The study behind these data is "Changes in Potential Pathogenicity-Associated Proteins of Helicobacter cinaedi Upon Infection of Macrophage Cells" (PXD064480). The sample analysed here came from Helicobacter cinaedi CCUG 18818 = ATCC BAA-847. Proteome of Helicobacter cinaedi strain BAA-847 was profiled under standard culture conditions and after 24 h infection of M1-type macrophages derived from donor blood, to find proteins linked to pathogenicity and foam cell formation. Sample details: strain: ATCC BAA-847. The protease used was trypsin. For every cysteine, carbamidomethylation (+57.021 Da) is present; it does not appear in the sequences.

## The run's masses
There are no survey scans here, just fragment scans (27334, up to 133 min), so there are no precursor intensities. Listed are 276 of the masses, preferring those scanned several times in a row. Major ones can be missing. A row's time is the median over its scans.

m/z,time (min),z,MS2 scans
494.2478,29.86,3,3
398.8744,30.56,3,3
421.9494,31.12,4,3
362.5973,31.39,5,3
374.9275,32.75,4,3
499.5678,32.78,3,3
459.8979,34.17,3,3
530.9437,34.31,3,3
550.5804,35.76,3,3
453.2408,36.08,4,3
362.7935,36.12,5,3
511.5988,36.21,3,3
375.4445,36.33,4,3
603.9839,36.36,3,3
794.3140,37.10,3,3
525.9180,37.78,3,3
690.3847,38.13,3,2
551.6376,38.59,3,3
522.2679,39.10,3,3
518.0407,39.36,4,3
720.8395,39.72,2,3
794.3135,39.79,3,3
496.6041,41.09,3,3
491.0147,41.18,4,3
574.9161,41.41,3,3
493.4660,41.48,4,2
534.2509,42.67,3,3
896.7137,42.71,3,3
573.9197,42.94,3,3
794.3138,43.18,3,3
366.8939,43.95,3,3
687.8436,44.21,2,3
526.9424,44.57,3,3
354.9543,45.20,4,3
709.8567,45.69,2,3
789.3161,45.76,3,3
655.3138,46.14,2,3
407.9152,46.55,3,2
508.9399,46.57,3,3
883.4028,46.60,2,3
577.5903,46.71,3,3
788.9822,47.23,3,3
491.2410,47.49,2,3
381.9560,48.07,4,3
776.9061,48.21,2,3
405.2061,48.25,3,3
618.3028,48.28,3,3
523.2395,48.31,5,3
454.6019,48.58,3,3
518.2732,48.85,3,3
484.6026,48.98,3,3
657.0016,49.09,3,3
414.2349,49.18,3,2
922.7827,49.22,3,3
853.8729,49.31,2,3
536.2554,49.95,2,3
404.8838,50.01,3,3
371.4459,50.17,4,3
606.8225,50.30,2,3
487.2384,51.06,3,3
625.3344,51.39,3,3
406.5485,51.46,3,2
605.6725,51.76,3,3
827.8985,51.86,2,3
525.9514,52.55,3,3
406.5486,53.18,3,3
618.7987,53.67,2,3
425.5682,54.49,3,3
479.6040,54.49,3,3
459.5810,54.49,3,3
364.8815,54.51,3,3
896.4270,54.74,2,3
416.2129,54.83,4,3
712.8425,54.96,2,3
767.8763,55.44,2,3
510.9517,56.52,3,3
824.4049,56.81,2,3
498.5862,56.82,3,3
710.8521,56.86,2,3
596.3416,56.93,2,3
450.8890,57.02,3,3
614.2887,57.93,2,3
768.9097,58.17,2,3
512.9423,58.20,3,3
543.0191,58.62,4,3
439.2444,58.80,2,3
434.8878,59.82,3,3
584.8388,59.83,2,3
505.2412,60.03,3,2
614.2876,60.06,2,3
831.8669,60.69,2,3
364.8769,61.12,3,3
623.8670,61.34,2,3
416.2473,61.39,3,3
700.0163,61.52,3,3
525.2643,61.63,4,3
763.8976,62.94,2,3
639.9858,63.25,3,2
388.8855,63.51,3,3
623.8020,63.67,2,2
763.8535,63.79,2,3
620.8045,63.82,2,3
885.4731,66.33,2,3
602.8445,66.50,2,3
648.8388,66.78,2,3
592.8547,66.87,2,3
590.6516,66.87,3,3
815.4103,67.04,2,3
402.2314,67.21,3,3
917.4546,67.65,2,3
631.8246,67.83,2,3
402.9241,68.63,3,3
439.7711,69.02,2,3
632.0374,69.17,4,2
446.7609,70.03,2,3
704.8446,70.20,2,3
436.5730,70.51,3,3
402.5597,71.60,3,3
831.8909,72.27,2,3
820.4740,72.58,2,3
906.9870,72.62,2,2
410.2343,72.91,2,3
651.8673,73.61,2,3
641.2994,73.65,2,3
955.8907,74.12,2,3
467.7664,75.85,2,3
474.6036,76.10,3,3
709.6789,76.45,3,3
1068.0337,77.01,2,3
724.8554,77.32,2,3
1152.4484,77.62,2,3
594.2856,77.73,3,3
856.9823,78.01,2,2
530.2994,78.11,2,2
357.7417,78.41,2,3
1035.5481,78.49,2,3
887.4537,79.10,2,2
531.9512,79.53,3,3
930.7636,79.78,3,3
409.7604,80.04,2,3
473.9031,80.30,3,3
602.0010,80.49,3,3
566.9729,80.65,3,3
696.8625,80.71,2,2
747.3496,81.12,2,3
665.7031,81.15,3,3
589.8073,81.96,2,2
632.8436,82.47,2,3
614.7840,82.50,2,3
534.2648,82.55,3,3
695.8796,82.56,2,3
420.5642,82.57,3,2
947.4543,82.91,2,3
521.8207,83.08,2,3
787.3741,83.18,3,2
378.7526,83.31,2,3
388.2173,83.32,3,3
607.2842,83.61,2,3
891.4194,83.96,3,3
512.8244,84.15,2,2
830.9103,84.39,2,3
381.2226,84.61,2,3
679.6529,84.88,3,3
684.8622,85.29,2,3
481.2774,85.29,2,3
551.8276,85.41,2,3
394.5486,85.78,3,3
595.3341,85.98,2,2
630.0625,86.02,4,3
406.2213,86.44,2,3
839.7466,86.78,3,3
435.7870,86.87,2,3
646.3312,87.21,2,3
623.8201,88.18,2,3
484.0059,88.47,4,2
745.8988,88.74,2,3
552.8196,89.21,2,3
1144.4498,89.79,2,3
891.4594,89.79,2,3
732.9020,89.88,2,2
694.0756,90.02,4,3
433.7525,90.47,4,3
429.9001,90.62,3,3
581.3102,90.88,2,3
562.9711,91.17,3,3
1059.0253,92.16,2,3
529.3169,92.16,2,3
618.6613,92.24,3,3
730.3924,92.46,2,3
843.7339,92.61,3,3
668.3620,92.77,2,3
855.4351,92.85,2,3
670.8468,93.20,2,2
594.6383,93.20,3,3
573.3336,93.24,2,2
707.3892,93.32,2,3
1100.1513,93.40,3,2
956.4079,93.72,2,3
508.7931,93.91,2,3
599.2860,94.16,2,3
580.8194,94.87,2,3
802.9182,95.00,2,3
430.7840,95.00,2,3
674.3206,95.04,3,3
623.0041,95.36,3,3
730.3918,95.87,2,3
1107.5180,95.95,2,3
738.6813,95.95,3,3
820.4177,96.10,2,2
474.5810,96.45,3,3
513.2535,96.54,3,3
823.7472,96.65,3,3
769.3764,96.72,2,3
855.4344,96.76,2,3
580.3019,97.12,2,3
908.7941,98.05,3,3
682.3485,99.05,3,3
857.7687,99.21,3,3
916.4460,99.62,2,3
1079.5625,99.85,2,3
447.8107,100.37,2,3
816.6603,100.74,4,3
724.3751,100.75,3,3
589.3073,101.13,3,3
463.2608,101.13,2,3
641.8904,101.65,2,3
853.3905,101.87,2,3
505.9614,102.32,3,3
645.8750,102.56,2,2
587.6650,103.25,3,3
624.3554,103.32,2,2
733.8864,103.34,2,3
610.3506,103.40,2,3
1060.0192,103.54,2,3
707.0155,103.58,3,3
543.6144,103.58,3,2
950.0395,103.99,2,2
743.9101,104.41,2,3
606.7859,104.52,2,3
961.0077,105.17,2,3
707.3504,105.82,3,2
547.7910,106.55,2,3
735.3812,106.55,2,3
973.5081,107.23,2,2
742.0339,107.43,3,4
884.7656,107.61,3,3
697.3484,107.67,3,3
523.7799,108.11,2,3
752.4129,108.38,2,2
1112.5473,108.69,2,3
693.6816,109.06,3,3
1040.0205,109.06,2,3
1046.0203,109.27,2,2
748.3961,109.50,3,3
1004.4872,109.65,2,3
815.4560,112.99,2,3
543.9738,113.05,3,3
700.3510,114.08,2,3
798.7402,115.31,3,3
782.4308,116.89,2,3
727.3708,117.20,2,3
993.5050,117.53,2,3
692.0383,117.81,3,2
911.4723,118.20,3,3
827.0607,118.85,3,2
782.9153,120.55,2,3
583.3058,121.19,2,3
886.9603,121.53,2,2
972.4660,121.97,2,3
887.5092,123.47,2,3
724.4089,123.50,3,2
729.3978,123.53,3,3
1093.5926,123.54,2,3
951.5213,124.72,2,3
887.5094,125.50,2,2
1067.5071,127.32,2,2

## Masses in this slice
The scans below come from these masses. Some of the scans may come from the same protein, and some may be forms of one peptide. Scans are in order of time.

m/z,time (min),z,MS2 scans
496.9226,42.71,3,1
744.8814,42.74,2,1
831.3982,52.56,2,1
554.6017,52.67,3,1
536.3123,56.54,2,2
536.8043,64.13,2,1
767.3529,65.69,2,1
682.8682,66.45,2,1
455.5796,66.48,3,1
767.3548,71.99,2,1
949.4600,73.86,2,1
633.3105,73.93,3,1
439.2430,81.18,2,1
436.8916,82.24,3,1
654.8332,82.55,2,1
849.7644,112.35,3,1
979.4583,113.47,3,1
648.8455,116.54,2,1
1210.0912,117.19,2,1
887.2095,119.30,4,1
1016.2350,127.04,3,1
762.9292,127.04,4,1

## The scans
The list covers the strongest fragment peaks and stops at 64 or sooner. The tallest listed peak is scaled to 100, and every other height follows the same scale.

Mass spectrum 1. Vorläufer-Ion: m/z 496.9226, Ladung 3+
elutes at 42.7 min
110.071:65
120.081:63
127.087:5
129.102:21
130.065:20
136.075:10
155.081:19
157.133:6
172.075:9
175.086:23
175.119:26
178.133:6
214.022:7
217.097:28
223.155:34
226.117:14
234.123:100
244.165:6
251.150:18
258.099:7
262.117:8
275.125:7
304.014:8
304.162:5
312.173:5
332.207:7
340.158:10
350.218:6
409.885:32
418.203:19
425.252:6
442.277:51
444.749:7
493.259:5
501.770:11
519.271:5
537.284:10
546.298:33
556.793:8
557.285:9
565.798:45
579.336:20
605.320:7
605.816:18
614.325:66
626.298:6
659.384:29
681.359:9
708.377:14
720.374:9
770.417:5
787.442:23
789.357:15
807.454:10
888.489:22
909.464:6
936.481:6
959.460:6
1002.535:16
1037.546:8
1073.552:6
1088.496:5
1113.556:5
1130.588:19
Proposed sequence: NFPGANTQLKNER
Estimated probability: 0.99
Peak identities: 234.123 -> a_2, 614.325 -> y_11++, 120.081 -> imm(F), 565.798 -> y_10++, 546.298 -> y_4, 409.885 -> y_11+++, 659.384 -> y_5, 175.119 -> y_1, 787.442 -> y_6, 888.489 -> y_7, 155.081 -> internal-PG, 418.203 -> y_3, 1130.588 -> y_10, 605.816 -> y_11-NH3++, 1002.535 -> y_8, 226.117 -> internal-PGA, 501.770 -> y_8++, 537.284 -> y_9++, 557.285 -> y_10-NH3++, 262.117 -> b_2, 556.793 -> y_10-H2O++, 605.320 -> y_11-H2O++, 444.749 -> y_7++, 127.087 -> internal-PG-CO, 493.259 -> y_8-NH3++, 770.417 -> y_6-NH3, 1113.556 -> y_10-NH3, 304.162 -> y_2
Another precursor seems to contribute: HIVTTEVEHPAVR (3+), giving 251.150 -> b_2, 350.218 -> b_3, 442.277 -> y_4, 579.336 -> y_5, 681.359 -> b_6, 708.377 -> y_6, 909.464 -> b_8

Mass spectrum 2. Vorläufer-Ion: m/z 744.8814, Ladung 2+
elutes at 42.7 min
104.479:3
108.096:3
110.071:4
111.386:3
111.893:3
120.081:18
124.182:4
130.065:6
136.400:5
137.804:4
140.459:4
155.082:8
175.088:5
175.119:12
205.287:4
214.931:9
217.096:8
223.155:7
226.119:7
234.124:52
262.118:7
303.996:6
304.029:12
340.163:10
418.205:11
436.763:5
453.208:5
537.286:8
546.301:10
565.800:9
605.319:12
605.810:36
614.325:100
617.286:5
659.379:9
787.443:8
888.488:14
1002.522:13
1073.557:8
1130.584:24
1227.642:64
Same neutral mass as scan 1, at another charge and at about the same time. Recurring here: that scan's y_5, y_6, y_7, y_8, y_9++, y_10, y_10++ and y_11++.
Proposed sequence: NFPGANTQLKNER
Estimated probability: 0.99
Peak identities: 614.325 -> y_11++, 1227.642 -> y_11, 234.124 -> a_2, 605.810 -> y_11-NH3++, 1130.584 -> y_10, 120.081 -> imm(F), 888.488 -> y_7, 1002.522 -> y_8, 605.319 -> y_11-H2O++, 175.119 -> y_1, 418.205 -> y_3, 546.301 -> y_4, 340.163 -> internal-PGAN, 565.800 -> y_10++, 659.379 -> y_5, 537.286 -> y_9++, 155.082 -> internal-PG, 1073.557 -> y_9, 787.443 -> y_6, 226.119 -> internal-PGA, 262.118 -> b_2

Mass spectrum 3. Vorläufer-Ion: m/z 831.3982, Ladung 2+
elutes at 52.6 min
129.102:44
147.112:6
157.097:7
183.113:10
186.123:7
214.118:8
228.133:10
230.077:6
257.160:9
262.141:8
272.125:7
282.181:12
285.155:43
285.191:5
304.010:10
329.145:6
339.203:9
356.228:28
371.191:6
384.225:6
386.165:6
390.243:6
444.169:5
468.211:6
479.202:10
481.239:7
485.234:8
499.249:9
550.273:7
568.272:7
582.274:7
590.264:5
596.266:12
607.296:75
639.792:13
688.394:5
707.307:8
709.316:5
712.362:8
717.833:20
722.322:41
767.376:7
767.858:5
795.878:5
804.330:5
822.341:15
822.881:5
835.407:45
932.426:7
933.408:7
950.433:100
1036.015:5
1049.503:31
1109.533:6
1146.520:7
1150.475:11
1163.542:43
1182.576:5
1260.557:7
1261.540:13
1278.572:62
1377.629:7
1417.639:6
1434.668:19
Proposed sequence: AGVGVDNVDIDGCSRK
Estimated probability: 0.99
Peak identities: 950.433 -> y_8, 607.296 -> y_5, 1278.572 -> y_11, 835.407 -> y_7, 129.102 -> y_1-H2O, 1163.542 -> y_10, 285.155 -> b_4, 722.322 -> y_6, 1049.503 -> y_9, 356.228 -> a_5, 717.833 -> y_13++, 1434.668 -> y_13, 1261.540 -> y_11-NH3, 639.792 -> y_11++, 596.266 -> b_7-NH3, 228.133 -> b_3, 499.249 -> b_6, 257.160 -> a_4, 712.362 -> b_8, 214.118 -> internal-NV, 1146.520 -> y_10-NH3, 157.097 -> internal-GV, 1377.629 -> y_12, 933.408 -> y_8-NH3, 550.273 -> y_4, 582.274 -> y_10++, 932.426 -> y_8-H2O, 186.123 -> internal-NV-CO, 481.239 -> b_6-H2O, 272.125 -> internal-GVD, 1260.557 -> y_11-H2O, 230.077 -> internal-DN, 390.243 -> y_3, 371.191 -> internal-VGVD, 384.225 -> b_5, 329.145 -> internal-VDN, 386.165 -> internal-GVDN, 1417.639 -> y_13-NH3, 147.112 -> y_1, 444.169 -> internal-DNVD, 709.316 -> y_13-NH3++, 590.264 -> y_5-NH3, 795.878 -> y_15++, 822.881 -> precursor-NH3++

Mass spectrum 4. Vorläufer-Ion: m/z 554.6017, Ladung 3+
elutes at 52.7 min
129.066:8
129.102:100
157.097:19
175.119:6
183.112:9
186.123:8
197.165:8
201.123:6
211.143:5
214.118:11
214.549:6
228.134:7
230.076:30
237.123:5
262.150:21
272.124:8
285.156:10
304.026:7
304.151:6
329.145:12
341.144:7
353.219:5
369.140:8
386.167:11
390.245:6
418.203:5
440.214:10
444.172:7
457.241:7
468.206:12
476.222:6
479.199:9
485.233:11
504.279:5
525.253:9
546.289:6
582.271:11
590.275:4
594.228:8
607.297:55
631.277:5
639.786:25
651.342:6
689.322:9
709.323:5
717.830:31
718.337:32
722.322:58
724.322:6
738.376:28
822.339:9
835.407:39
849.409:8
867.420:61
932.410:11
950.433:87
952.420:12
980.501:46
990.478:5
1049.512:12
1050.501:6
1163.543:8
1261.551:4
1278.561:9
Same neutral mass as scan 3, at another charge and at about the same time. Recurring here: scan 3's y_7, y_8, y_9, y_10, y_10++, y_11, y_11++ and y_13++.
Proposed sequence: AGVGVDNVDIDGCSRK
Estimated probability: 0.99
Peak identities: 129.102 -> y_1-H2O, 950.433 -> y_8, 722.322 -> y_6, 607.297 -> y_5, 835.407 -> y_7, 718.337 -> y_13++ isotope, 717.830 -> y_13++, 230.076 -> internal-DN, 639.786 -> y_11++, 157.097 -> internal-GV, 329.145 -> internal-VDN, 1049.512 -> y_9, 214.118 -> internal-NV, 386.167 -> internal-GVDN, 932.410 -> y_8-H2O, 582.271 -> y_10++, 285.156 -> b_4, 1278.561 -> y_11, 689.322 -> y_12++, 525.253 -> y_9++, 129.066 -> b_2, 1163.543 -> y_10, 186.123 -> internal-NV-CO, 272.124 -> internal-GVD, 228.134 -> b_3, 444.172 -> internal-DNVD, 390.245 -> y_3, 304.151 -> y_5++, 709.323 -> y_13-NH3++, 418.203 -> y_7++, 631.277 -> y_11-NH3++, 1261.551 -> y_11-NH3, 590.275 -> y_5-NH3

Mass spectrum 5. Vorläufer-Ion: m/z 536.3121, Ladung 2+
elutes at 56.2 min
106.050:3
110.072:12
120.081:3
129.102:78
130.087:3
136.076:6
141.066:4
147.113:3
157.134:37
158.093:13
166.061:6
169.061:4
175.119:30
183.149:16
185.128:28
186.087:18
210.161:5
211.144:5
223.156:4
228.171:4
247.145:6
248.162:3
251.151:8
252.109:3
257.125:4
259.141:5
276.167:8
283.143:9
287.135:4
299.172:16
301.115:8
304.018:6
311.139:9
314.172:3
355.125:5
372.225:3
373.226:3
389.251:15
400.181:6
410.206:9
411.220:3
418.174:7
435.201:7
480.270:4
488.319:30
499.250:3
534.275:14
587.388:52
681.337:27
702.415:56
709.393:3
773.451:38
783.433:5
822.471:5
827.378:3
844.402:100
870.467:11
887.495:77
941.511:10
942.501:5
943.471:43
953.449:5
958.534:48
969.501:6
Proposed sequence: IANADVVITR
Estimated probability: 0.99
Peak identities: 887.495 -> y_8, 702.415 -> y_6, 587.388 -> y_5, 958.534 -> y_9, 773.451 -> y_7, 157.134 -> a_2, 175.119 -> y_1, 488.319 -> y_4, 185.128 -> b_2, 186.087 -> internal-AN, 299.172 -> b_3, 389.251 -> y_3, 158.093 -> y_1-NH3, 870.467 -> y_8-NH3, 941.511 -> y_9-NH3, 276.167 -> y_2, 301.115 -> internal-NAD, 400.181 -> internal-NADV, 259.141 -> y_2-NH3, 257.125 -> internal-ANA, 372.225 -> y_3-NH3, 314.172 -> internal-DVV
Another precursor seems to contribute: KVYFVMER (2+), giving 228.171 -> b_2, 435.201 -> y_3, 681.337 -> y_5, 844.402 -> y_6, 943.471 -> y_7

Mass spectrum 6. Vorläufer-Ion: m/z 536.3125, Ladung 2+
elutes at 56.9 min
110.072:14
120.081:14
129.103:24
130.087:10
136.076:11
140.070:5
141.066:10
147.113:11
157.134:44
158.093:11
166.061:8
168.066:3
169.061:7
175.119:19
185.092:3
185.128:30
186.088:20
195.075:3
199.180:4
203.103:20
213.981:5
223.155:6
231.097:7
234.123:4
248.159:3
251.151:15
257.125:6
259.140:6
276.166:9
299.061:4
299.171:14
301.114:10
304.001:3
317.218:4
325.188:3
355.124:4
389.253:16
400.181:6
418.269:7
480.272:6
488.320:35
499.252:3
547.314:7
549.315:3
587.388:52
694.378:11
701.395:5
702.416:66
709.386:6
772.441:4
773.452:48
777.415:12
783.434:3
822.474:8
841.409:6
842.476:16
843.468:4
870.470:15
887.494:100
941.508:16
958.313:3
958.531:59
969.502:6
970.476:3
The same precursor as scan 5. The peaks in common include that scan's y_2, y_3, y_4, y_5, y_6, y_7, y_8 and y_9.
Proposed sequence: IANADVVITR
Estimated probability: 0.99
Peak identities: 887.494 -> y_8, 702.416 -> y_6, 958.531 -> y_9, 587.388 -> y_5, 773.452 -> y_7, 157.134 -> a_2, 488.320 -> y_4, 185.128 -> b_2, 186.088 -> internal-AN, 175.119 -> y_1, 389.253 -> y_3, 941.508 -> y_9-NH3, 870.470 -> y_8-NH3, 299.171 -> b_3, 158.093 -> y_1-NH3, 301.114 -> internal-NAD, 276.166 -> y_2, 259.140 -> y_2-NH3, 257.125 -> internal-ANA, 400.181 -> internal-NADV

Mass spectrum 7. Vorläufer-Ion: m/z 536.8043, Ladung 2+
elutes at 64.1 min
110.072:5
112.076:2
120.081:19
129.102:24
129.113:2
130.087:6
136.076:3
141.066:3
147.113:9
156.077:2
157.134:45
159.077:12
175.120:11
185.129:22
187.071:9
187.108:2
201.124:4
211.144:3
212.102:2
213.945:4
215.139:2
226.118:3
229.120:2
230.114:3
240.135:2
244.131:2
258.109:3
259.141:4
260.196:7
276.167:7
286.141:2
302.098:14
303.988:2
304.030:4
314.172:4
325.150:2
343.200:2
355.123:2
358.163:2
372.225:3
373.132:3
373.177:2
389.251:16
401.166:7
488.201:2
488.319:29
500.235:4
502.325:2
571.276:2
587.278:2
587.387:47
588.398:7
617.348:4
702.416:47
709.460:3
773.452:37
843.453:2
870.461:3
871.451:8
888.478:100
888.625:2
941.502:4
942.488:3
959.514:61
Against scan 6, the neutral mass is about 0.98 Da heavier. The peaks in common include scan 6's b_2, y_1, y_2, y_3, y_4, y_5, y_6 and y_7. Moved by the same mass: that scan's y_8 to 888.478, y_9 to 959.514.
Proposed sequence: IAN(deam)ADVVITR
Estimated probability: 0.99
Peak identities: 888.478 -> y_8, 959.514 -> y_9, 702.416 -> y_6, 587.387 -> y_5, 157.134 -> a_2, 773.452 -> y_7, 488.319 -> y_4, 185.129 -> b_2, 389.251 -> y_3, 302.098 -> internal-N(deam)AD, 159.077 -> internal-AN(deam)-CO, 175.120 -> y_1, 187.071 -> internal-AN(deam), 871.451 -> y_8-NH3, 276.167 -> y_2, 401.166 -> internal-N(deam)ADV, 941.502 -> y_9-H2O, 259.141 -> y_2-NH3, 314.172 -> internal-DVV, 942.488 -> y_9-NH3, 870.461 -> y_8-H2O, 372.225 -> y_3-NH3, 258.109 -> internal-AN(deam)A, 215.139 -> internal-IT, 286.141 -> internal-ADV, 129.113 -> imm(R), 343.200 -> y_6-NH3++

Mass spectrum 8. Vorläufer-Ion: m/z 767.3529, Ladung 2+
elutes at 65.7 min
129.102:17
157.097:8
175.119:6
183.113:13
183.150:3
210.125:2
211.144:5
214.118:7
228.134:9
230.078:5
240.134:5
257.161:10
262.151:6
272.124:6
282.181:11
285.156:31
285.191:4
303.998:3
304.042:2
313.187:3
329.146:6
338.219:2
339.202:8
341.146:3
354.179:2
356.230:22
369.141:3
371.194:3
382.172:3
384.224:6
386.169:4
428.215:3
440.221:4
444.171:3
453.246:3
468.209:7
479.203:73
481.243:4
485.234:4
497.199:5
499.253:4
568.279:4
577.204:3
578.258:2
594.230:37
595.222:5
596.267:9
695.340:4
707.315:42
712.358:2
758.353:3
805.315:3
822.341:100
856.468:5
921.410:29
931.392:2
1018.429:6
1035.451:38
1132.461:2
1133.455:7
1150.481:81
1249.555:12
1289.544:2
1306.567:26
Compared with scan 3, the neutral mass is about 128.09 Da lighter. Recurring here: that scan's b_3, b_4, b_5, b_6 and b_8. Shifted by that mass: that scan's y_3 to 262.151 (y_2 here), y_5 to 479.203 (y_4 here), y_6 to 594.230 (y_5 here), y_7 to 707.315 (y_6 here), y_8 to 822.341 (y_7 here).
Proposed sequence: AGVGVDNVDIDGCSR
Estimated probability: 0.99
Peak identities: 822.341 -> y_7, 1150.481 -> y_10, 479.203 -> y_4, 707.315 -> y_6, 1035.451 -> y_9, 594.230 -> y_5, 285.156 -> b_4, 921.410 -> y_8, 1306.567 -> y_12, 356.230 -> a_5, 129.102 -> internal-GV-CO, 1249.555 -> y_11, 257.161 -> a_4, 228.134 -> b_3, 596.267 -> b_7-NH3, 157.097 -> internal-GV, 1133.455 -> y_10-NH3, 214.118 -> internal-NV, 329.146 -> internal-VDN, 272.124 -> internal-GVD, 175.119 -> y_1, 1018.429 -> y_9-NH3, 384.224 -> b_5, 262.151 -> y_2, 230.078 -> internal-DN, 386.169 -> internal-GVDN, 481.243 -> b_6-H2O, 499.253 -> b_6, 695.340 -> b_8-NH3, 805.315 -> y_7-NH3, 428.215 -> internal-VDNV, 371.194 -> internal-VGVD, 313.187 -> internal-GVGV, 577.204 -> y_5-NH3, 758.353 -> precursor-H2O++, 444.171 -> internal-DNVD, 1132.461 -> y_10-H2O, 712.358 -> b_8, 1289.544 -> y_12-NH3, 210.125 -> b_3-H2O

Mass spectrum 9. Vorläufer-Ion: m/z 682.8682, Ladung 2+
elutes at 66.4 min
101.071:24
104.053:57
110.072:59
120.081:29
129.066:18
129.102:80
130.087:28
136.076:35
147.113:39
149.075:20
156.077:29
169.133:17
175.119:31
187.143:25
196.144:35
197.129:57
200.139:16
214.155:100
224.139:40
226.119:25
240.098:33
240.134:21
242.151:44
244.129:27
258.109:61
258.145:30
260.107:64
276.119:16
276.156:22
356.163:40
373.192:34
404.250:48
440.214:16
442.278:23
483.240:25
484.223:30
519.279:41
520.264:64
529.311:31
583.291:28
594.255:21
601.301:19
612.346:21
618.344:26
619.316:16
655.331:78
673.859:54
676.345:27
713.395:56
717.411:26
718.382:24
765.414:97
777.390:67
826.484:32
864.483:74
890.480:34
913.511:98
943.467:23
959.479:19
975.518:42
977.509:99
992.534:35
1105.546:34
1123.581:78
Proposed sequence: QLMQVFVDKEK
Estimated probability: 0.99
Peak identities: 214.155 -> a_2, 765.414 -> y_6, 129.102 -> y_1-H2O, 1123.581 -> y_9, 864.483 -> y_7, 260.107 -> internal-MQ, 104.053 -> imm(M), 673.859 -> precursor-H2O++, 404.250 -> y_3, 242.151 -> b_2, 975.518 -> y_8-NH3, 519.279 -> y_4, 224.139 -> b_2-H2O, 356.163 -> b_3-NH3, 147.113 -> y_1, 992.534 -> y_8, 373.192 -> b_3, 258.145 -> y_2-H2O, 484.223 -> b_4-NH3, 120.081 -> imm(F), 130.087 -> y_1-NH3, 583.291 -> b_5-NH3, 244.129 -> internal-DK, 618.344 -> y_5, 483.240 -> b_4-H2O, 101.071 -> a_1, 943.467 -> b_8-H2O, 276.156 -> y_2, 601.301 -> b_10-NH3++
Another precursor seems to contribute: SSTLSLTM(ox)SPAVR (2+), giving 175.119 -> y_1, 276.119 -> b_3, 442.278 -> y_4, 529.311 -> y_5, 676.345 -> y_6, 777.390 -> y_7, 890.480 -> y_8, 977.509 -> y_9

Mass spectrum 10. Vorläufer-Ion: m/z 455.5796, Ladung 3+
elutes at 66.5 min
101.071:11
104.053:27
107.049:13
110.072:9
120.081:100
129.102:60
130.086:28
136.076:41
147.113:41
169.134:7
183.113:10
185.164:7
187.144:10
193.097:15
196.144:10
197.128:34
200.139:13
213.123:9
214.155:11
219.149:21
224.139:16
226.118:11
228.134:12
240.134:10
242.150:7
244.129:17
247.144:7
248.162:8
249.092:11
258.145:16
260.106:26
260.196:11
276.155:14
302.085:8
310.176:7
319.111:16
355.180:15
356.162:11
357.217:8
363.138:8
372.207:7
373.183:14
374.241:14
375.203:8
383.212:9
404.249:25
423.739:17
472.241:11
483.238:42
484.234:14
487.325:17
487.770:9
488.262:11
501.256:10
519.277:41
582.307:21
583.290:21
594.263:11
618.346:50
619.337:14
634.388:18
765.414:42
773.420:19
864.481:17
Same neutral mass as scan 9, in a different charge state and at about the same time. Recurring here: that scan's b_2, y_1, y_2, y_3, y_4, y_5, y_6 and y_7.
Proposed sequence: QLMQVFVDKEK
Estimated probability: 0.99
Peak identities: 120.081 -> imm(F), 129.102 -> y_1-H2O, 618.346 -> y_5, 765.414 -> y_6, 483.238 -> b_4-H2O, 519.277 -> y_4, 147.113 -> y_1, 130.086 -> y_1-NH3, 104.053 -> imm(M), 260.106 -> internal-MQ, 404.249 -> y_3, 582.307 -> b_5-H2O, 583.290 -> b_5-NH3, 219.149 -> internal-VF-CO, 423.739 -> y_7-H2O++, 244.129 -> internal-DK, 864.481 -> y_7, 258.145 -> y_2-H2O, 224.139 -> b_2-H2O, 355.180 -> b_3-H2O, 276.155 -> y_2, 200.139 -> internal-QV-CO, 228.134 -> internal-QV, 488.262 -> y_8-NH3++, 214.155 -> a_2, 356.162 -> b_3-NH3, 472.241 -> internal-VDKE, 101.071 -> a_1, 487.770 -> y_8-H2O++, 383.212 -> y_6++, 375.203 -> internal-QVF, 247.144 -> internal-VF, 242.150 -> b_2

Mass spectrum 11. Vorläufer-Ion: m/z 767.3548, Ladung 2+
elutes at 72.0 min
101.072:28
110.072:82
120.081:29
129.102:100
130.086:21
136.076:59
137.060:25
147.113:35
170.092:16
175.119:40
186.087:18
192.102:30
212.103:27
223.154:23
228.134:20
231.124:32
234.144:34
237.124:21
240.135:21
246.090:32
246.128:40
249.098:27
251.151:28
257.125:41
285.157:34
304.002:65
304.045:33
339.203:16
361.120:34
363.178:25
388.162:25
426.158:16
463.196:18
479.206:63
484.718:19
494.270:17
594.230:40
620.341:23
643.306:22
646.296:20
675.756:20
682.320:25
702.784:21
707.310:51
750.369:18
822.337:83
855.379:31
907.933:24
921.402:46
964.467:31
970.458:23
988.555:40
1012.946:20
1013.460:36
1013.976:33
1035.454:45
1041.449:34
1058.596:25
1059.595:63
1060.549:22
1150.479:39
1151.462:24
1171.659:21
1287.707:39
The same precursor as scan 8, but 6 min later. Shared peaks include scan 8's y_1, y_4, y_5, y_6, y_7, y_8, y_9 and y_10.
Proposed sequence: AGVGVDNVDIDGCSR
Estimated probability: 0.99
Peak identities: 822.337 -> y_7, 479.206 -> y_4, 707.310 -> y_6, 921.402 -> y_8, 1035.454 -> y_9, 594.230 -> y_5, 175.119 -> y_1, 1150.479 -> y_10, 285.157 -> b_4, 101.072 -> a_2, 228.134 -> b_3

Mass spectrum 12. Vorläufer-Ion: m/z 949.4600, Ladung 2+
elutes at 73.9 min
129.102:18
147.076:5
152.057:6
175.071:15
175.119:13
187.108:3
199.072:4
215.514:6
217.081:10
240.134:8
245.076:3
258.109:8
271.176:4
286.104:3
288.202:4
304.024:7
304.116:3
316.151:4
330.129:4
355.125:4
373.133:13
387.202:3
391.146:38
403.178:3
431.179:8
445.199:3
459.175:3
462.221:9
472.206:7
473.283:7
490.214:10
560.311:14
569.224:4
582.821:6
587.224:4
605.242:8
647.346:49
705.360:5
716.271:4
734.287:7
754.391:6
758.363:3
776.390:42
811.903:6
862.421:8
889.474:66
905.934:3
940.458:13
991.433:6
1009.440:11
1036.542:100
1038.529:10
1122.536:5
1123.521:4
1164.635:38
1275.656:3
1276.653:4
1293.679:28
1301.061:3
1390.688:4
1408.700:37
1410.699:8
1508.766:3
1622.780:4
Proposed sequence: SSTDVDEKFLESSGQIR
Estimated probability: 0.99
Peak identities: 1036.542 -> y_9, 889.474 -> y_8, 647.346 -> y_6, 776.390 -> y_7, 1164.635 -> y_10, 391.146 -> b_4, 1408.700 -> y_12, 1293.679 -> y_11, 175.071 -> b_2, 560.311 -> y_5, 373.133 -> b_4-H2O, 175.119 -> y_1, 940.458 -> precursor-H2O++, 1009.440 -> b_9, 217.081 -> internal-TD, 490.214 -> b_5, 462.221 -> a_5, 431.179 -> internal-TDVD, 258.109 -> b_3-H2O, 605.242 -> b_6, 734.287 -> b_7, 472.206 -> b_5-H2O, 473.283 -> y_4, 582.821 -> y_10++, 754.391 -> y_13++, 811.903 -> y_14++, 991.433 -> b_9-H2O, 147.076 -> a_2, 1122.536 -> b_10, 1276.653 -> y_11-NH3, 716.271 -> b_7-H2O, 1390.688 -> y_12-H2O, 288.202 -> y_2, 316.151 -> internal-TDV, 271.176 -> y_2-NH3, 330.129 -> internal-DVD, 199.072 -> internal-TD-H2O, 245.076 -> internal-DE, 304.116 -> internal-STD, 1275.656 -> y_11-H2O, 459.175 -> internal-DVDE, 286.104 -> internal-STD-H2O

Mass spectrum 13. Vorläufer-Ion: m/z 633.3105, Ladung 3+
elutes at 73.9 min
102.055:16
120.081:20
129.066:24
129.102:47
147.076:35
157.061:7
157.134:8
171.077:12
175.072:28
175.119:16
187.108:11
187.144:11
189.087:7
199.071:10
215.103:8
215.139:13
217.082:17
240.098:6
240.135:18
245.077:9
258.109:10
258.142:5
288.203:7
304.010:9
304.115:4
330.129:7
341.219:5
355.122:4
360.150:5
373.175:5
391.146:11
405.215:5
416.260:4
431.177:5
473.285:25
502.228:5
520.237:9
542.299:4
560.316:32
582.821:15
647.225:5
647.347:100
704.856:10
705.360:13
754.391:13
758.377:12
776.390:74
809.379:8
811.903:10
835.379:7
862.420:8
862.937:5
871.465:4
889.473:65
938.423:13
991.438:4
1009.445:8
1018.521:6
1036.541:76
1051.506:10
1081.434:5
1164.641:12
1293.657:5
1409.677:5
Same neutral mass as scan 12, at another charge and at about the same time. Shared peaks include scan 12's y_6, y_7, y_8, y_9, y_10, y_10++, y_13++ and y_14++.
Proposed sequence: SSTDVDEKFLESSGQIR
Estimated probability: 0.99
Peak identities: 647.347 -> y_6, 1036.541 -> y_9, 776.390 -> y_7, 889.473 -> y_8, 147.076 -> a_2, 560.316 -> y_5, 175.072 -> b_2, 473.285 -> y_4, 120.081 -> imm(F), 240.135 -> internal-EK-H2O, 217.082 -> internal-TD, 102.055 -> imm(E), 175.119 -> y_1, 582.821 -> y_10++, 754.391 -> y_13++, 705.360 -> y_12++ isotope, 1164.641 -> y_10, 758.377 -> y_7-H2O, 171.077 -> internal-ST-H2O, 187.108 -> internal-DV-CO, 391.146 -> b_4, 704.856 -> y_12++, 811.903 -> y_14++, 199.071 -> internal-TD-H2O, 258.109 -> b_3-H2O, 245.077 -> internal-DE, 520.237 -> internal-DEKF, 215.103 -> internal-DV, 1009.445 -> b_9, 189.087 -> internal-ST, 157.061 -> b_2-H2O, 288.203 -> y_2, 330.129 -> internal-DVD, 1018.521 -> y_9-H2O, 405.215 -> internal-EKF, 431.177 -> internal-TDVD, 360.150 -> internal-SSGQ, 258.142 -> internal-EK, 416.260 -> y_3, 871.465 -> y_8-H2O, 991.438 -> b_9-H2O, 542.299 -> y_5-H2O, 304.115 -> internal-STD

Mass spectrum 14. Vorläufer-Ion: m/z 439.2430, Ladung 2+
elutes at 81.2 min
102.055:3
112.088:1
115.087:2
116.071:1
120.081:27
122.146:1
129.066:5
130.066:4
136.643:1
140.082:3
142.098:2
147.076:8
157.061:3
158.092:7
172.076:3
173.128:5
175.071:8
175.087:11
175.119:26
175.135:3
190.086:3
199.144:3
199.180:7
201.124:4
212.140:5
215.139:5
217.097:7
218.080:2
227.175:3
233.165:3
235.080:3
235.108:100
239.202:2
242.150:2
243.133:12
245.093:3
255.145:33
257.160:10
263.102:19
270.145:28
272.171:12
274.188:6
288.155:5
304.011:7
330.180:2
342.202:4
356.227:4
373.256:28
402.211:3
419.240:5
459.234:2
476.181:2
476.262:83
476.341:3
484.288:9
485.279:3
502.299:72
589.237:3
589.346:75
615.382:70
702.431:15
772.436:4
Proposed sequence: DFIEVVR
Estimated probability: 0.99
Peak identities: 235.108 -> a_2, 502.299 -> y_4, 615.382 -> y_5, 373.256 -> y_3, 120.081 -> imm(F), 175.119 -> y_1, 263.102 -> b_2, 243.133 -> internal-IE, 257.160 -> y_2-NH3, 484.288 -> y_4-H2O, 158.092 -> y_1-NH3, 274.188 -> y_2, 215.139 -> internal-IE-CO, 342.202 -> internal-IEV, 356.227 -> y_3-NH3, 245.093 -> b_2-H2O, 199.144 -> internal-VV, 102.055 -> imm(E), 112.088 -> imm(R-NH3)
Another precursor seems to contribute: SSILGFPR (2+), giving 175.071 -> b_2, 272.171 -> y_2, 288.155 -> b_3, 419.240 -> y_3, 476.262 -> y_4, 589.346 -> y_5, 702.431 -> y_6

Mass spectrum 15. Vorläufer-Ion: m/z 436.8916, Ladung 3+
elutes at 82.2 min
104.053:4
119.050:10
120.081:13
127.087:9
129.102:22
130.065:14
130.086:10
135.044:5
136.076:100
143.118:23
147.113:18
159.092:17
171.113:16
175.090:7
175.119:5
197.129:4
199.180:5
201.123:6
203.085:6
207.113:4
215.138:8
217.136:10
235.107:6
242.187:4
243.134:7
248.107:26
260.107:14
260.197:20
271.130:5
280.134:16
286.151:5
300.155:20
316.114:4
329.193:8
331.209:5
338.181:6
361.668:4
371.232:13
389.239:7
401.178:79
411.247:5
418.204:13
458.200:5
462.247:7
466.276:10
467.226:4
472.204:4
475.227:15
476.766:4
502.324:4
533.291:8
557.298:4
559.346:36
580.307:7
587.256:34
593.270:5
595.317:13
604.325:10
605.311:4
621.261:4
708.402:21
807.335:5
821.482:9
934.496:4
Proposed sequence: REDWYGIELK
Estimated probability: 0.99
Peak identities: 136.076 -> imm(Y), 401.178 -> b_3, 559.346 -> y_5, 587.256 -> b_4, 143.118 -> internal-GI-CO, 129.102 -> y_1-H2O, 260.197 -> y_2, 300.155 -> internal-GIE, 147.113 -> y_1, 159.092 -> imm(W), 171.113 -> internal-GI, 371.232 -> y_3-H2O, 130.086 -> y_1-NH3, 215.138 -> internal-IE-CO, 389.239 -> y_3, 243.134 -> internal-IE, 286.151 -> b_2, 807.335 -> b_6, 502.324 -> y_4, 242.187 -> y_2-H2O

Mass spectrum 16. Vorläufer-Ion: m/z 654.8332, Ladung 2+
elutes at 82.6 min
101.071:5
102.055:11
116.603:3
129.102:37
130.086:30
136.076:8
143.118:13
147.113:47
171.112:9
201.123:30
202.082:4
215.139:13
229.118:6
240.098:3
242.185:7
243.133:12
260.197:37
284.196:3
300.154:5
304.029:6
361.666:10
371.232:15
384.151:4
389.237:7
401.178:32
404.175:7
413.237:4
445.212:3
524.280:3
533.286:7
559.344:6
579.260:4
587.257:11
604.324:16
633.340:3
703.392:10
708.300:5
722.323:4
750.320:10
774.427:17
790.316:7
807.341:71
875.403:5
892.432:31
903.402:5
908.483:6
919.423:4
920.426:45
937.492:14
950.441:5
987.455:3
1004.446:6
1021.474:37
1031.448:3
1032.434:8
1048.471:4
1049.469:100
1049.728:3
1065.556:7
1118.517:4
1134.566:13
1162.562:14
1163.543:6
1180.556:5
Same neutral mass as scan 15, in a different charge state and at about the same time. The peaks in common include that scan's b_3, b_4, b_6, y_1, y_2, y_3 and y_5.
Proposed sequence: REDWYGIELK
Estimated probability: 0.99
Peak identities: 1049.469 -> b_8, 807.341 -> b_6, 147.113 -> y_1, 920.426 -> b_7, 1021.474 -> a_8, 260.197 -> y_2, 129.102 -> y_1-H2O, 401.178 -> b_3, 892.432 -> a_7, 130.086 -> y_1-NH3, 371.232 -> y_3-H2O, 1162.562 -> b_9, 143.118 -> internal-GI-CO, 215.139 -> internal-IE-CO, 243.133 -> internal-IE, 102.055 -> imm(E), 587.257 -> b_4, 750.320 -> b_5, 171.112 -> internal-GI, 1032.434 -> b_8-NH3, 136.076 -> imm(Y), 389.237 -> y_3, 790.316 -> b_6-NH3, 242.185 -> y_2-H2O, 404.175 -> b_6++, 559.344 -> y_5, 908.483 -> y_7, 903.402 -> b_7-NH3, 300.154 -> internal-GIE, 722.323 -> a_5, 384.151 -> b_3-NH3, 413.237 -> internal-GIEL

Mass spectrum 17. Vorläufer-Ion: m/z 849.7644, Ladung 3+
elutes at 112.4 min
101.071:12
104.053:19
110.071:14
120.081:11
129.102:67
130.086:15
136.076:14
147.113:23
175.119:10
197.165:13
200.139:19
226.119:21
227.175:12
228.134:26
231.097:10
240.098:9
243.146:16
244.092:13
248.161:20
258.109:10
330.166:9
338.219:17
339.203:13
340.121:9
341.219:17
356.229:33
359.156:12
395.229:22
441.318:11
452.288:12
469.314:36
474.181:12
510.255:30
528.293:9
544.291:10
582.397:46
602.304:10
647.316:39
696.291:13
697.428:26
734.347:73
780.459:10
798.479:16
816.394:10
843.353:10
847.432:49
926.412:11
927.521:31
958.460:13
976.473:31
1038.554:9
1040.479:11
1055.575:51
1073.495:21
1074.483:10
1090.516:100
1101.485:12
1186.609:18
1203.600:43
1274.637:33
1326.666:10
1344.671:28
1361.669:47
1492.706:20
Proposed sequence: KNILLDTEQMSAINELSHDFTK
Estimated probability: 0.99
Peak identities: 1090.516 -> y_9, 734.347 -> y_6, 129.102 -> y_1-H2O, 1055.575 -> b_9, 847.432 -> y_7, 1361.669 -> y_12, 582.397 -> b_5, 1203.600 -> y_10, 647.316 -> y_5, 469.314 -> b_4, 356.229 -> b_3, 1274.637 -> y_11, 976.473 -> y_8, 927.521 -> b_8, 510.255 -> y_4, 228.134 -> internal-NI, 697.428 -> b_6, 147.113 -> y_1, 395.229 -> y_3, 1073.495 -> y_9-NH3, 226.119 -> b_2-NH3, 1492.706 -> y_13, 248.161 -> y_2, 200.139 -> internal-NI-CO, 104.053 -> imm(M), 1186.609 -> b_10, 338.219 -> b_3-H2O, 341.219 -> internal-NIL, 243.146 -> b_2, 798.479 -> b_7, 130.086 -> y_1-NH3, 110.071 -> imm(H), 958.460 -> y_8-H2O, 339.203 -> b_3-NH3, 244.092 -> internal-NE, 227.175 -> internal-IL, 474.181 -> internal-DTEQ, 359.156 -> internal-TEQ, 101.071 -> imm(Q), 452.288 -> b_4-NH3, 120.081 -> imm(F), 441.318 -> a_4, 602.304 -> y_10++, 231.097 -> internal-TE, 1326.666 -> b_12-H2O, 780.459 -> b_7-H2O, 258.109 -> internal-EQ, 1038.554 -> b_9-NH3, 528.293 -> b_9++, 240.098 -> internal-EQ-H2O, 330.166 -> internal-LDT

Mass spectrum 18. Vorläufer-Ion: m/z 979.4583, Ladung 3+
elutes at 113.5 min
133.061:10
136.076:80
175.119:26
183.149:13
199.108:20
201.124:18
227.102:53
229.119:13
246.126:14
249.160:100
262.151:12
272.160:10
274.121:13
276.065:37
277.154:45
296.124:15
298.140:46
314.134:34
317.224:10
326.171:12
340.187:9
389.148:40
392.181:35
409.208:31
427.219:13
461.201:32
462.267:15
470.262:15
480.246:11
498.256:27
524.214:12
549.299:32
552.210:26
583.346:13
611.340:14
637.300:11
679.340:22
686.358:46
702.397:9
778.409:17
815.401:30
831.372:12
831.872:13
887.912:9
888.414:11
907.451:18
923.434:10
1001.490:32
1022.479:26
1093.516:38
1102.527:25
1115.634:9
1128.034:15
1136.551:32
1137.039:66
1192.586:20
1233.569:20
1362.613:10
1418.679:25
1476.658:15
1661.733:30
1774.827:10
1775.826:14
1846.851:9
Proposed sequence: YIDCLPESLALGQNEMTWEHSSLSR
Estimated probability: 0.99
Peak identities: 249.160 -> a_2, 136.076 -> imm(Y), 227.102 -> internal-PE, 686.358 -> y_6, 277.154 -> b_2, 389.148 -> internal-IDC, 276.065 -> internal-DC, 392.181 -> b_3, 314.134 -> internal-PES, 549.299 -> y_5, 1661.733 -> y_14, 815.401 -> y_7, 498.256 -> internal-PESLA, 175.119 -> y_1, 552.210 -> b_4, 1102.527 -> y_9, 199.108 -> internal-PE-CO, 1233.569 -> y_10, 201.124 -> internal-SL, 1476.658 -> y_12, 1128.034 -> y_20-NH3++, 462.267 -> y_4, 296.124 -> internal-PES-H2O, 246.126 -> internal-CL-CO, 1775.826 -> y_15 isotope, 611.340 -> internal-PESLAL, 831.872 -> y_14++ isotope, 427.219 -> internal-LPES, 274.121 -> internal-CL, 262.151 -> y_2, 831.372 -> y_14++, 524.214 -> a_4, 888.414 -> y_15++ isotope, 923.434 -> y_16++, 1774.827 -> y_15, 272.160 -> internal-SLA, 1362.613 -> y_11, 340.187 -> internal-LPE, 887.912 -> y_15++
Another precursor seems to contribute: VESWIHTQHKPDISKLEMPIEPEVADEVFELDR (4+), giving 229.119 -> b_2, 679.340 -> y_5, 778.409 -> y_6, 907.451 -> y_7, 1022.479 -> y_8, 1093.516 -> y_9, 1192.586 -> y_10, 1418.679 -> y_12

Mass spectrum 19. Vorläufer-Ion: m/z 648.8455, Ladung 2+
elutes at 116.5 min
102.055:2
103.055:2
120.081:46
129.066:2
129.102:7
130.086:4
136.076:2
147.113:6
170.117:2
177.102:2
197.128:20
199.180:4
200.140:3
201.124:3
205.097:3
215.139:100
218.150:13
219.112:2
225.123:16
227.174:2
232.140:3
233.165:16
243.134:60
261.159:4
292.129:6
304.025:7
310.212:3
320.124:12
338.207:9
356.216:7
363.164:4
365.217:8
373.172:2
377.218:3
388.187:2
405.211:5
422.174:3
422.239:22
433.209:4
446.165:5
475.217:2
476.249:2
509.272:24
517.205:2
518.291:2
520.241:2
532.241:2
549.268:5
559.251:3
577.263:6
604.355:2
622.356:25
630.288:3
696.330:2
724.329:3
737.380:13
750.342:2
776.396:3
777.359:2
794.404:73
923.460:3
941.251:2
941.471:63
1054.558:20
Proposed sequence: ELLFGDLSGFAK
Estimated probability: 0.99
Peak identities: 215.139 -> a_2, 794.404 -> y_8, 941.471 -> y_9, 243.134 -> b_2, 120.081 -> imm(F), 622.356 -> y_6, 509.272 -> y_5, 422.239 -> y_4, 1054.558 -> y_10, 233.165 -> internal-LF-CO, 225.123 -> b_2-H2O, 218.150 -> y_2, 737.380 -> y_7, 320.124 -> internal-FGD, 338.207 -> b_3-H2O, 365.217 -> y_3, 356.216 -> b_3, 129.102 -> y_1-H2O, 147.113 -> y_1, 292.129 -> internal-SGF, 405.211 -> y_4-NH3, 261.159 -> internal-LF, 363.164 -> internal-SGFA, 433.209 -> internal-LFGD, 130.086 -> y_1-NH3, 199.180 -> internal-LL-CO, 923.460 -> y_9-H2O, 776.396 -> y_8-H2O, 201.124 -> y_2-NH3, 200.140 -> y_2-H2O, 205.097 -> internal-FG, 102.055 -> a_1, 373.172 -> internal-GDLS, 227.174 -> internal-LL, 219.112 -> internal-FA, 177.102 -> internal-FG-CO

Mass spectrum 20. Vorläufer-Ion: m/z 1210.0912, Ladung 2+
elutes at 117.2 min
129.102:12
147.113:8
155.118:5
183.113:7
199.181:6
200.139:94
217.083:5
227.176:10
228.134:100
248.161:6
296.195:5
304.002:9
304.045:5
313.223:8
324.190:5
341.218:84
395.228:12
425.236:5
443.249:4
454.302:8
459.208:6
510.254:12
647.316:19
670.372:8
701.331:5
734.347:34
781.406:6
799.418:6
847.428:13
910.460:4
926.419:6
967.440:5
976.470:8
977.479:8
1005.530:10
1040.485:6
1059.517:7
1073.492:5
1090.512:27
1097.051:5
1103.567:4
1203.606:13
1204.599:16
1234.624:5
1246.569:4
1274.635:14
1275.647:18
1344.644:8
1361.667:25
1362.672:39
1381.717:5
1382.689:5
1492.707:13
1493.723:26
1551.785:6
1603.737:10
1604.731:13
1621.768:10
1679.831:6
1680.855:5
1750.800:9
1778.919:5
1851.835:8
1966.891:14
Against scan 17, this peptide measures about 128.10 Da lighter. Recurring here: scan 17's y_6, y_7, y_8, y_9, y_10, y_11, y_12 and y_13. Shifted by that mass: scan 17's b_4 to 341.218 (b_3 here), b_5 to 454.302 (b_4 here), b_7 to 670.372 (b_6 here), b_8 to 799.418 (b_7 here).
Proposed sequence: NILLDTEQMSAINELSHDFTK
Estimated probability: 0.99
Peak identities: 228.134 -> b_2, 200.139 -> a_2, 341.218 -> b_3, 1362.672 -> y_12 isotope, 734.347 -> y_6, 1090.512 -> y_9, 1361.667 -> y_12, 647.316 -> y_5, 1275.647 -> y_11 isotope, 1204.599 -> y_10 isotope, 1274.635 -> y_11, 1492.707 -> y_13, 847.428 -> y_7, 1203.606 -> y_10, 1604.731 -> y_14-NH3 isotope, 129.102 -> y_1-H2O, 510.254 -> y_4, 395.228 -> y_3, 1603.737 -> y_14-NH3, 227.176 -> internal-IL, 977.479 -> y_8 isotope, 976.470 -> y_8, 454.302 -> b_4, 1344.644 -> y_12-NH3, 147.113 -> y_1, 313.223 -> a_3, 670.372 -> b_6, 199.181 -> internal-IL-CO, 781.406 -> b_7-H2O, 248.161 -> y_2, 799.418 -> b_7, 459.208 -> internal-LDTE, 1073.492 -> y_9-NH3, 217.083 -> internal-DT, 324.190 -> b_3-NH3, 443.249 -> internal-LLDT, 910.460 -> b_8-NH3

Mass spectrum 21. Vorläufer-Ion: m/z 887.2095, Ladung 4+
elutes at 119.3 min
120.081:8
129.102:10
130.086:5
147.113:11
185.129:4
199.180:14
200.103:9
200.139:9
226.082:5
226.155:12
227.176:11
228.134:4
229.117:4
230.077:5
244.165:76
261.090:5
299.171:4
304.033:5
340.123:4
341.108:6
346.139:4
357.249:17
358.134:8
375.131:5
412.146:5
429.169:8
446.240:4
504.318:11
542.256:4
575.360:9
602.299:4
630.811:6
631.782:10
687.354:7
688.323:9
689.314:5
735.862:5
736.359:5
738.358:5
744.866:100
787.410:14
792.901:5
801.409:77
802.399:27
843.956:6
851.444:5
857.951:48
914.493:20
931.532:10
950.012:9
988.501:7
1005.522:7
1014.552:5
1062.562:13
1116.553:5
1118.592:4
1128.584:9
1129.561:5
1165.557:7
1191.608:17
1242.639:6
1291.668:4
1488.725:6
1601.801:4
Proposed sequence: IIVCDHIHQSGLDLLLAQNDVEMENLAFIPK
Estimated probability: 0.99
Peak identities: 744.866 -> b_13++, 801.409 -> b_14++, 244.165 -> y_2, 857.951 -> b_15++, 914.493 -> b_16++, 1191.608 -> y_10, 357.249 -> y_3, 199.180 -> a_2, 1062.562 -> y_9, 226.155 -> y_2-H2O, 147.113 -> y_1, 227.176 -> b_2, 504.318 -> y_4, 129.102 -> y_1-H2O, 931.532 -> y_8, 200.139 -> internal-NL-CO, 1128.584 -> b_20++, 200.103 -> internal-AQ, 575.360 -> y_5, 950.012 -> b_17++, 120.081 -> imm(F), 429.169 -> internal-AQND, 358.134 -> internal-QND, 687.354 -> b_12++, 988.501 -> b_8, 1005.522 -> b_18-NH3++, 630.811 -> b_11++, 1242.639 -> b_22++, 1488.725 -> b_13, 736.359 -> b_13-NH3++, 1116.553 -> b_9, 230.077 -> internal-ND, 851.444 -> b_7, 375.131 -> internal-VCD, 735.862 -> b_13-H2O++, 792.901 -> b_14-NH3++, 738.358 -> b_6, 130.086 -> y_1-NH3, 261.090 -> internal-EM, 299.171 -> internal-NLA, 446.240 -> internal-NLAF, 229.117 -> internal-LD, 1601.801 -> b_14, 228.134 -> internal-NL, 602.299 -> b_10++, 185.129 -> internal-LA

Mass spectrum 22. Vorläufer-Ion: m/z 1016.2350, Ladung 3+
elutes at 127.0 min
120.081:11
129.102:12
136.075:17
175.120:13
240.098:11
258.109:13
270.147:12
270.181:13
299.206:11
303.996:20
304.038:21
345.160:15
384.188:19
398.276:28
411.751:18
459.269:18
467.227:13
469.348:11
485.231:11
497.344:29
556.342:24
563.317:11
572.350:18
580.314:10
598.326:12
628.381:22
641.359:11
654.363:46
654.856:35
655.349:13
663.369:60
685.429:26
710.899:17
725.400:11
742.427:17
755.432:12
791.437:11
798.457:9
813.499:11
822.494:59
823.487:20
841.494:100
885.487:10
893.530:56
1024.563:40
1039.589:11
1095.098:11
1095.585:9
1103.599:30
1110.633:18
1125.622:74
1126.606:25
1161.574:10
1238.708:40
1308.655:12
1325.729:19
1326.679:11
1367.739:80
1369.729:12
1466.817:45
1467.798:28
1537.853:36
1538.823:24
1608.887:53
Proposed sequence: KGIVVMNVPTANTIAAVELTMAHLINAVR
Estimated probability: 0.99
Peak identities: 841.494 -> b_8, 1367.739 -> y_12, 1125.622 -> y_10, 663.369 -> b_13++, 822.494 -> y_7, 893.530 -> y_8, 1608.887 -> y_15, 654.363 -> b_13-H2O++, 1466.817 -> y_13, 1238.708 -> y_11, 1024.563 -> y_9, 1537.853 -> y_14, 654.856 -> b_13-NH3++, 1103.599 -> y_21++, 497.344 -> b_5, 398.276 -> b_4, 685.429 -> y_6, 628.381 -> b_6, 823.487 -> b_8-H2O, 1325.729 -> b_13, 384.188 -> internal-PTAN, 411.751 -> y_7++, 1110.633 -> b_11, 459.269 -> y_4, 572.350 -> y_5, 710.899 -> b_14-H2O++, 742.427 -> b_7, 345.160 -> internal-VMN, 175.120 -> y_1, 270.181 -> internal-GIV, 755.432 -> b_15++, 270.147 -> internal-PTA, 725.400 -> b_7-NH3, 1095.098 -> y_21-NH3++, 299.206 -> b_3, 1039.589 -> b_10, 813.499 -> a_8, 563.317 -> y_10++, 469.348 -> a_5

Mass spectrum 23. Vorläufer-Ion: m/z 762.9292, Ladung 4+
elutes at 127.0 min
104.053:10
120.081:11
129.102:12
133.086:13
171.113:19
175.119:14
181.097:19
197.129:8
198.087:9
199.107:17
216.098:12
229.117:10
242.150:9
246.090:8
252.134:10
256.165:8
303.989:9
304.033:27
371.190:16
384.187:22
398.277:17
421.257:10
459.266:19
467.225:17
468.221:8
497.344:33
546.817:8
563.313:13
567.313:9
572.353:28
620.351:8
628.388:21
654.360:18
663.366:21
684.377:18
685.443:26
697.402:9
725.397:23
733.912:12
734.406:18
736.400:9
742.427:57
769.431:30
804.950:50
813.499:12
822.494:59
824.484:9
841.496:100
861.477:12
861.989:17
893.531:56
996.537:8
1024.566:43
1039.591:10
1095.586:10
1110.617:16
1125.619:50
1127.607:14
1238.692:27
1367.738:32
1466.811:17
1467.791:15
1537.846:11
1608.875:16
Proposed sequence: KGIVVMNVPTANTIAAVELTMAHLINAVR at M+2
Estimated probability: 0.99
Peak identities: 841.496 -> b_8, 822.494 -> y_7, 742.427 -> b_7, 893.531 -> y_8, 804.950 -> y_15++, 1125.619 -> y_10, 1024.566 -> y_9, 497.344 -> b_5, 1367.738 -> y_12, 769.431 -> y_14++, 572.353 -> y_5, 1238.692 -> y_11, 685.443 -> y_6, 725.397 -> b_7-NH3, 384.187 -> internal-PTAN, 628.388 -> b_6, 663.366 -> b_13++, 171.113 -> internal-GI, 181.097 -> internal-PT-H2O, 459.266 -> y_4, 654.360 -> b_13-H2O++, 684.377 -> y_12++, 398.277 -> b_4, 199.107 -> internal-PT, 1466.811 -> y_13, 1608.875 -> y_15, 1110.617 -> b_11, 371.190 -> internal-AAVE, 175.119 -> y_1, 563.313 -> y_10++, 861.477 -> y_16++, 733.912 -> y_13++, 216.098 -> internal-NT, 813.499 -> a_8, 1537.846 -> y_14, 104.053 -> imm(M), 229.117 -> internal-VE, 1039.591 -> b_10, 421.257 -> b_8++, 242.150 -> internal-AAV, 824.484 -> b_8-NH3, 198.087 -> internal-NT-H2O, 256.165 -> internal-IAA, 246.090 -> internal-MN, 546.817 -> b_11-H2O++, 197.129 -> internal-VP

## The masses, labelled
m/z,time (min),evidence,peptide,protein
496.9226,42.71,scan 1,NFPGANTQLKNER,serA
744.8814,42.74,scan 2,NFPGANTQLKNER,serA
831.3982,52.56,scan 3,AGVGVDNVDIDGCSRK,serA
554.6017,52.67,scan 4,AGVGVDNVDIDGCSRK,serA
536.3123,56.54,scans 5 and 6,IANADVVITR,serA
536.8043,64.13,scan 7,IAN(deam)ADVVITR,serA
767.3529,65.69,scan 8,AGVGVDNVDIDGCSR,serA
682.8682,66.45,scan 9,QLMQVFVDKEK,nhaA
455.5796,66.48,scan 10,QLMQVFVDKEK,nhaA
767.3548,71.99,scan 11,AGVGVDNVDIDGCSR,serA
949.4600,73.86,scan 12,SSTDVDEKFLESSGQIR,serA
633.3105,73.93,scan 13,SSTDVDEKFLESSGQIR,serA
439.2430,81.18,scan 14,DFIEVVR,nhaA
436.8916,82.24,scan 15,REDWYGIELK,serA
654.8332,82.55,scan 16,REDWYGIELK,serA
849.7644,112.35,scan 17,KNILLDTEQMSAINELSHDFTK,nhaA
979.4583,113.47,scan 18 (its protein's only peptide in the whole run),YIDCLPESLALGQNEMTWEHSSLSR,O-antigen ligase-related domain-containing protein (A0AAI8MLA4) (rests on one peptide)
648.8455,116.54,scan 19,ELLFGDLSGFAK,nhaA
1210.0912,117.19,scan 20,NILLDTEQMSAINELSHDFTK,nhaA
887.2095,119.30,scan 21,IIVCDHIHQSGLDLLLAQNDVEMENLAFIPK,serA
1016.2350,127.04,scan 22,KGIVVMNVPTANTIAAVELTMAHLINAVR,serA
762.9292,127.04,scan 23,KGIVVMNVPTANTIAAVELTMAHLINAVR at M+2,serA

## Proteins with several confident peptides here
- Scans 1, 2, 3, 4, 5, 6, 7, 8, 11, 12, 13, 15, 16, 21, 22 and 23: 8 peptides of D-3-phosphoglycerate dehydrogenase (serA, A0AAI8MLS1). These scans cover residues 5-35, 42-68, 73-129 and 133-142 of its 526 residues.
- Scans 9, 10, 14, 17, 19 and 20: 5 peptides of Na(+)/H(+) antiporter NhaA (nhaA, A0AAI8QGG9). These scans cover residues 91-102, 257-274 and 277-298 of its 443 residues.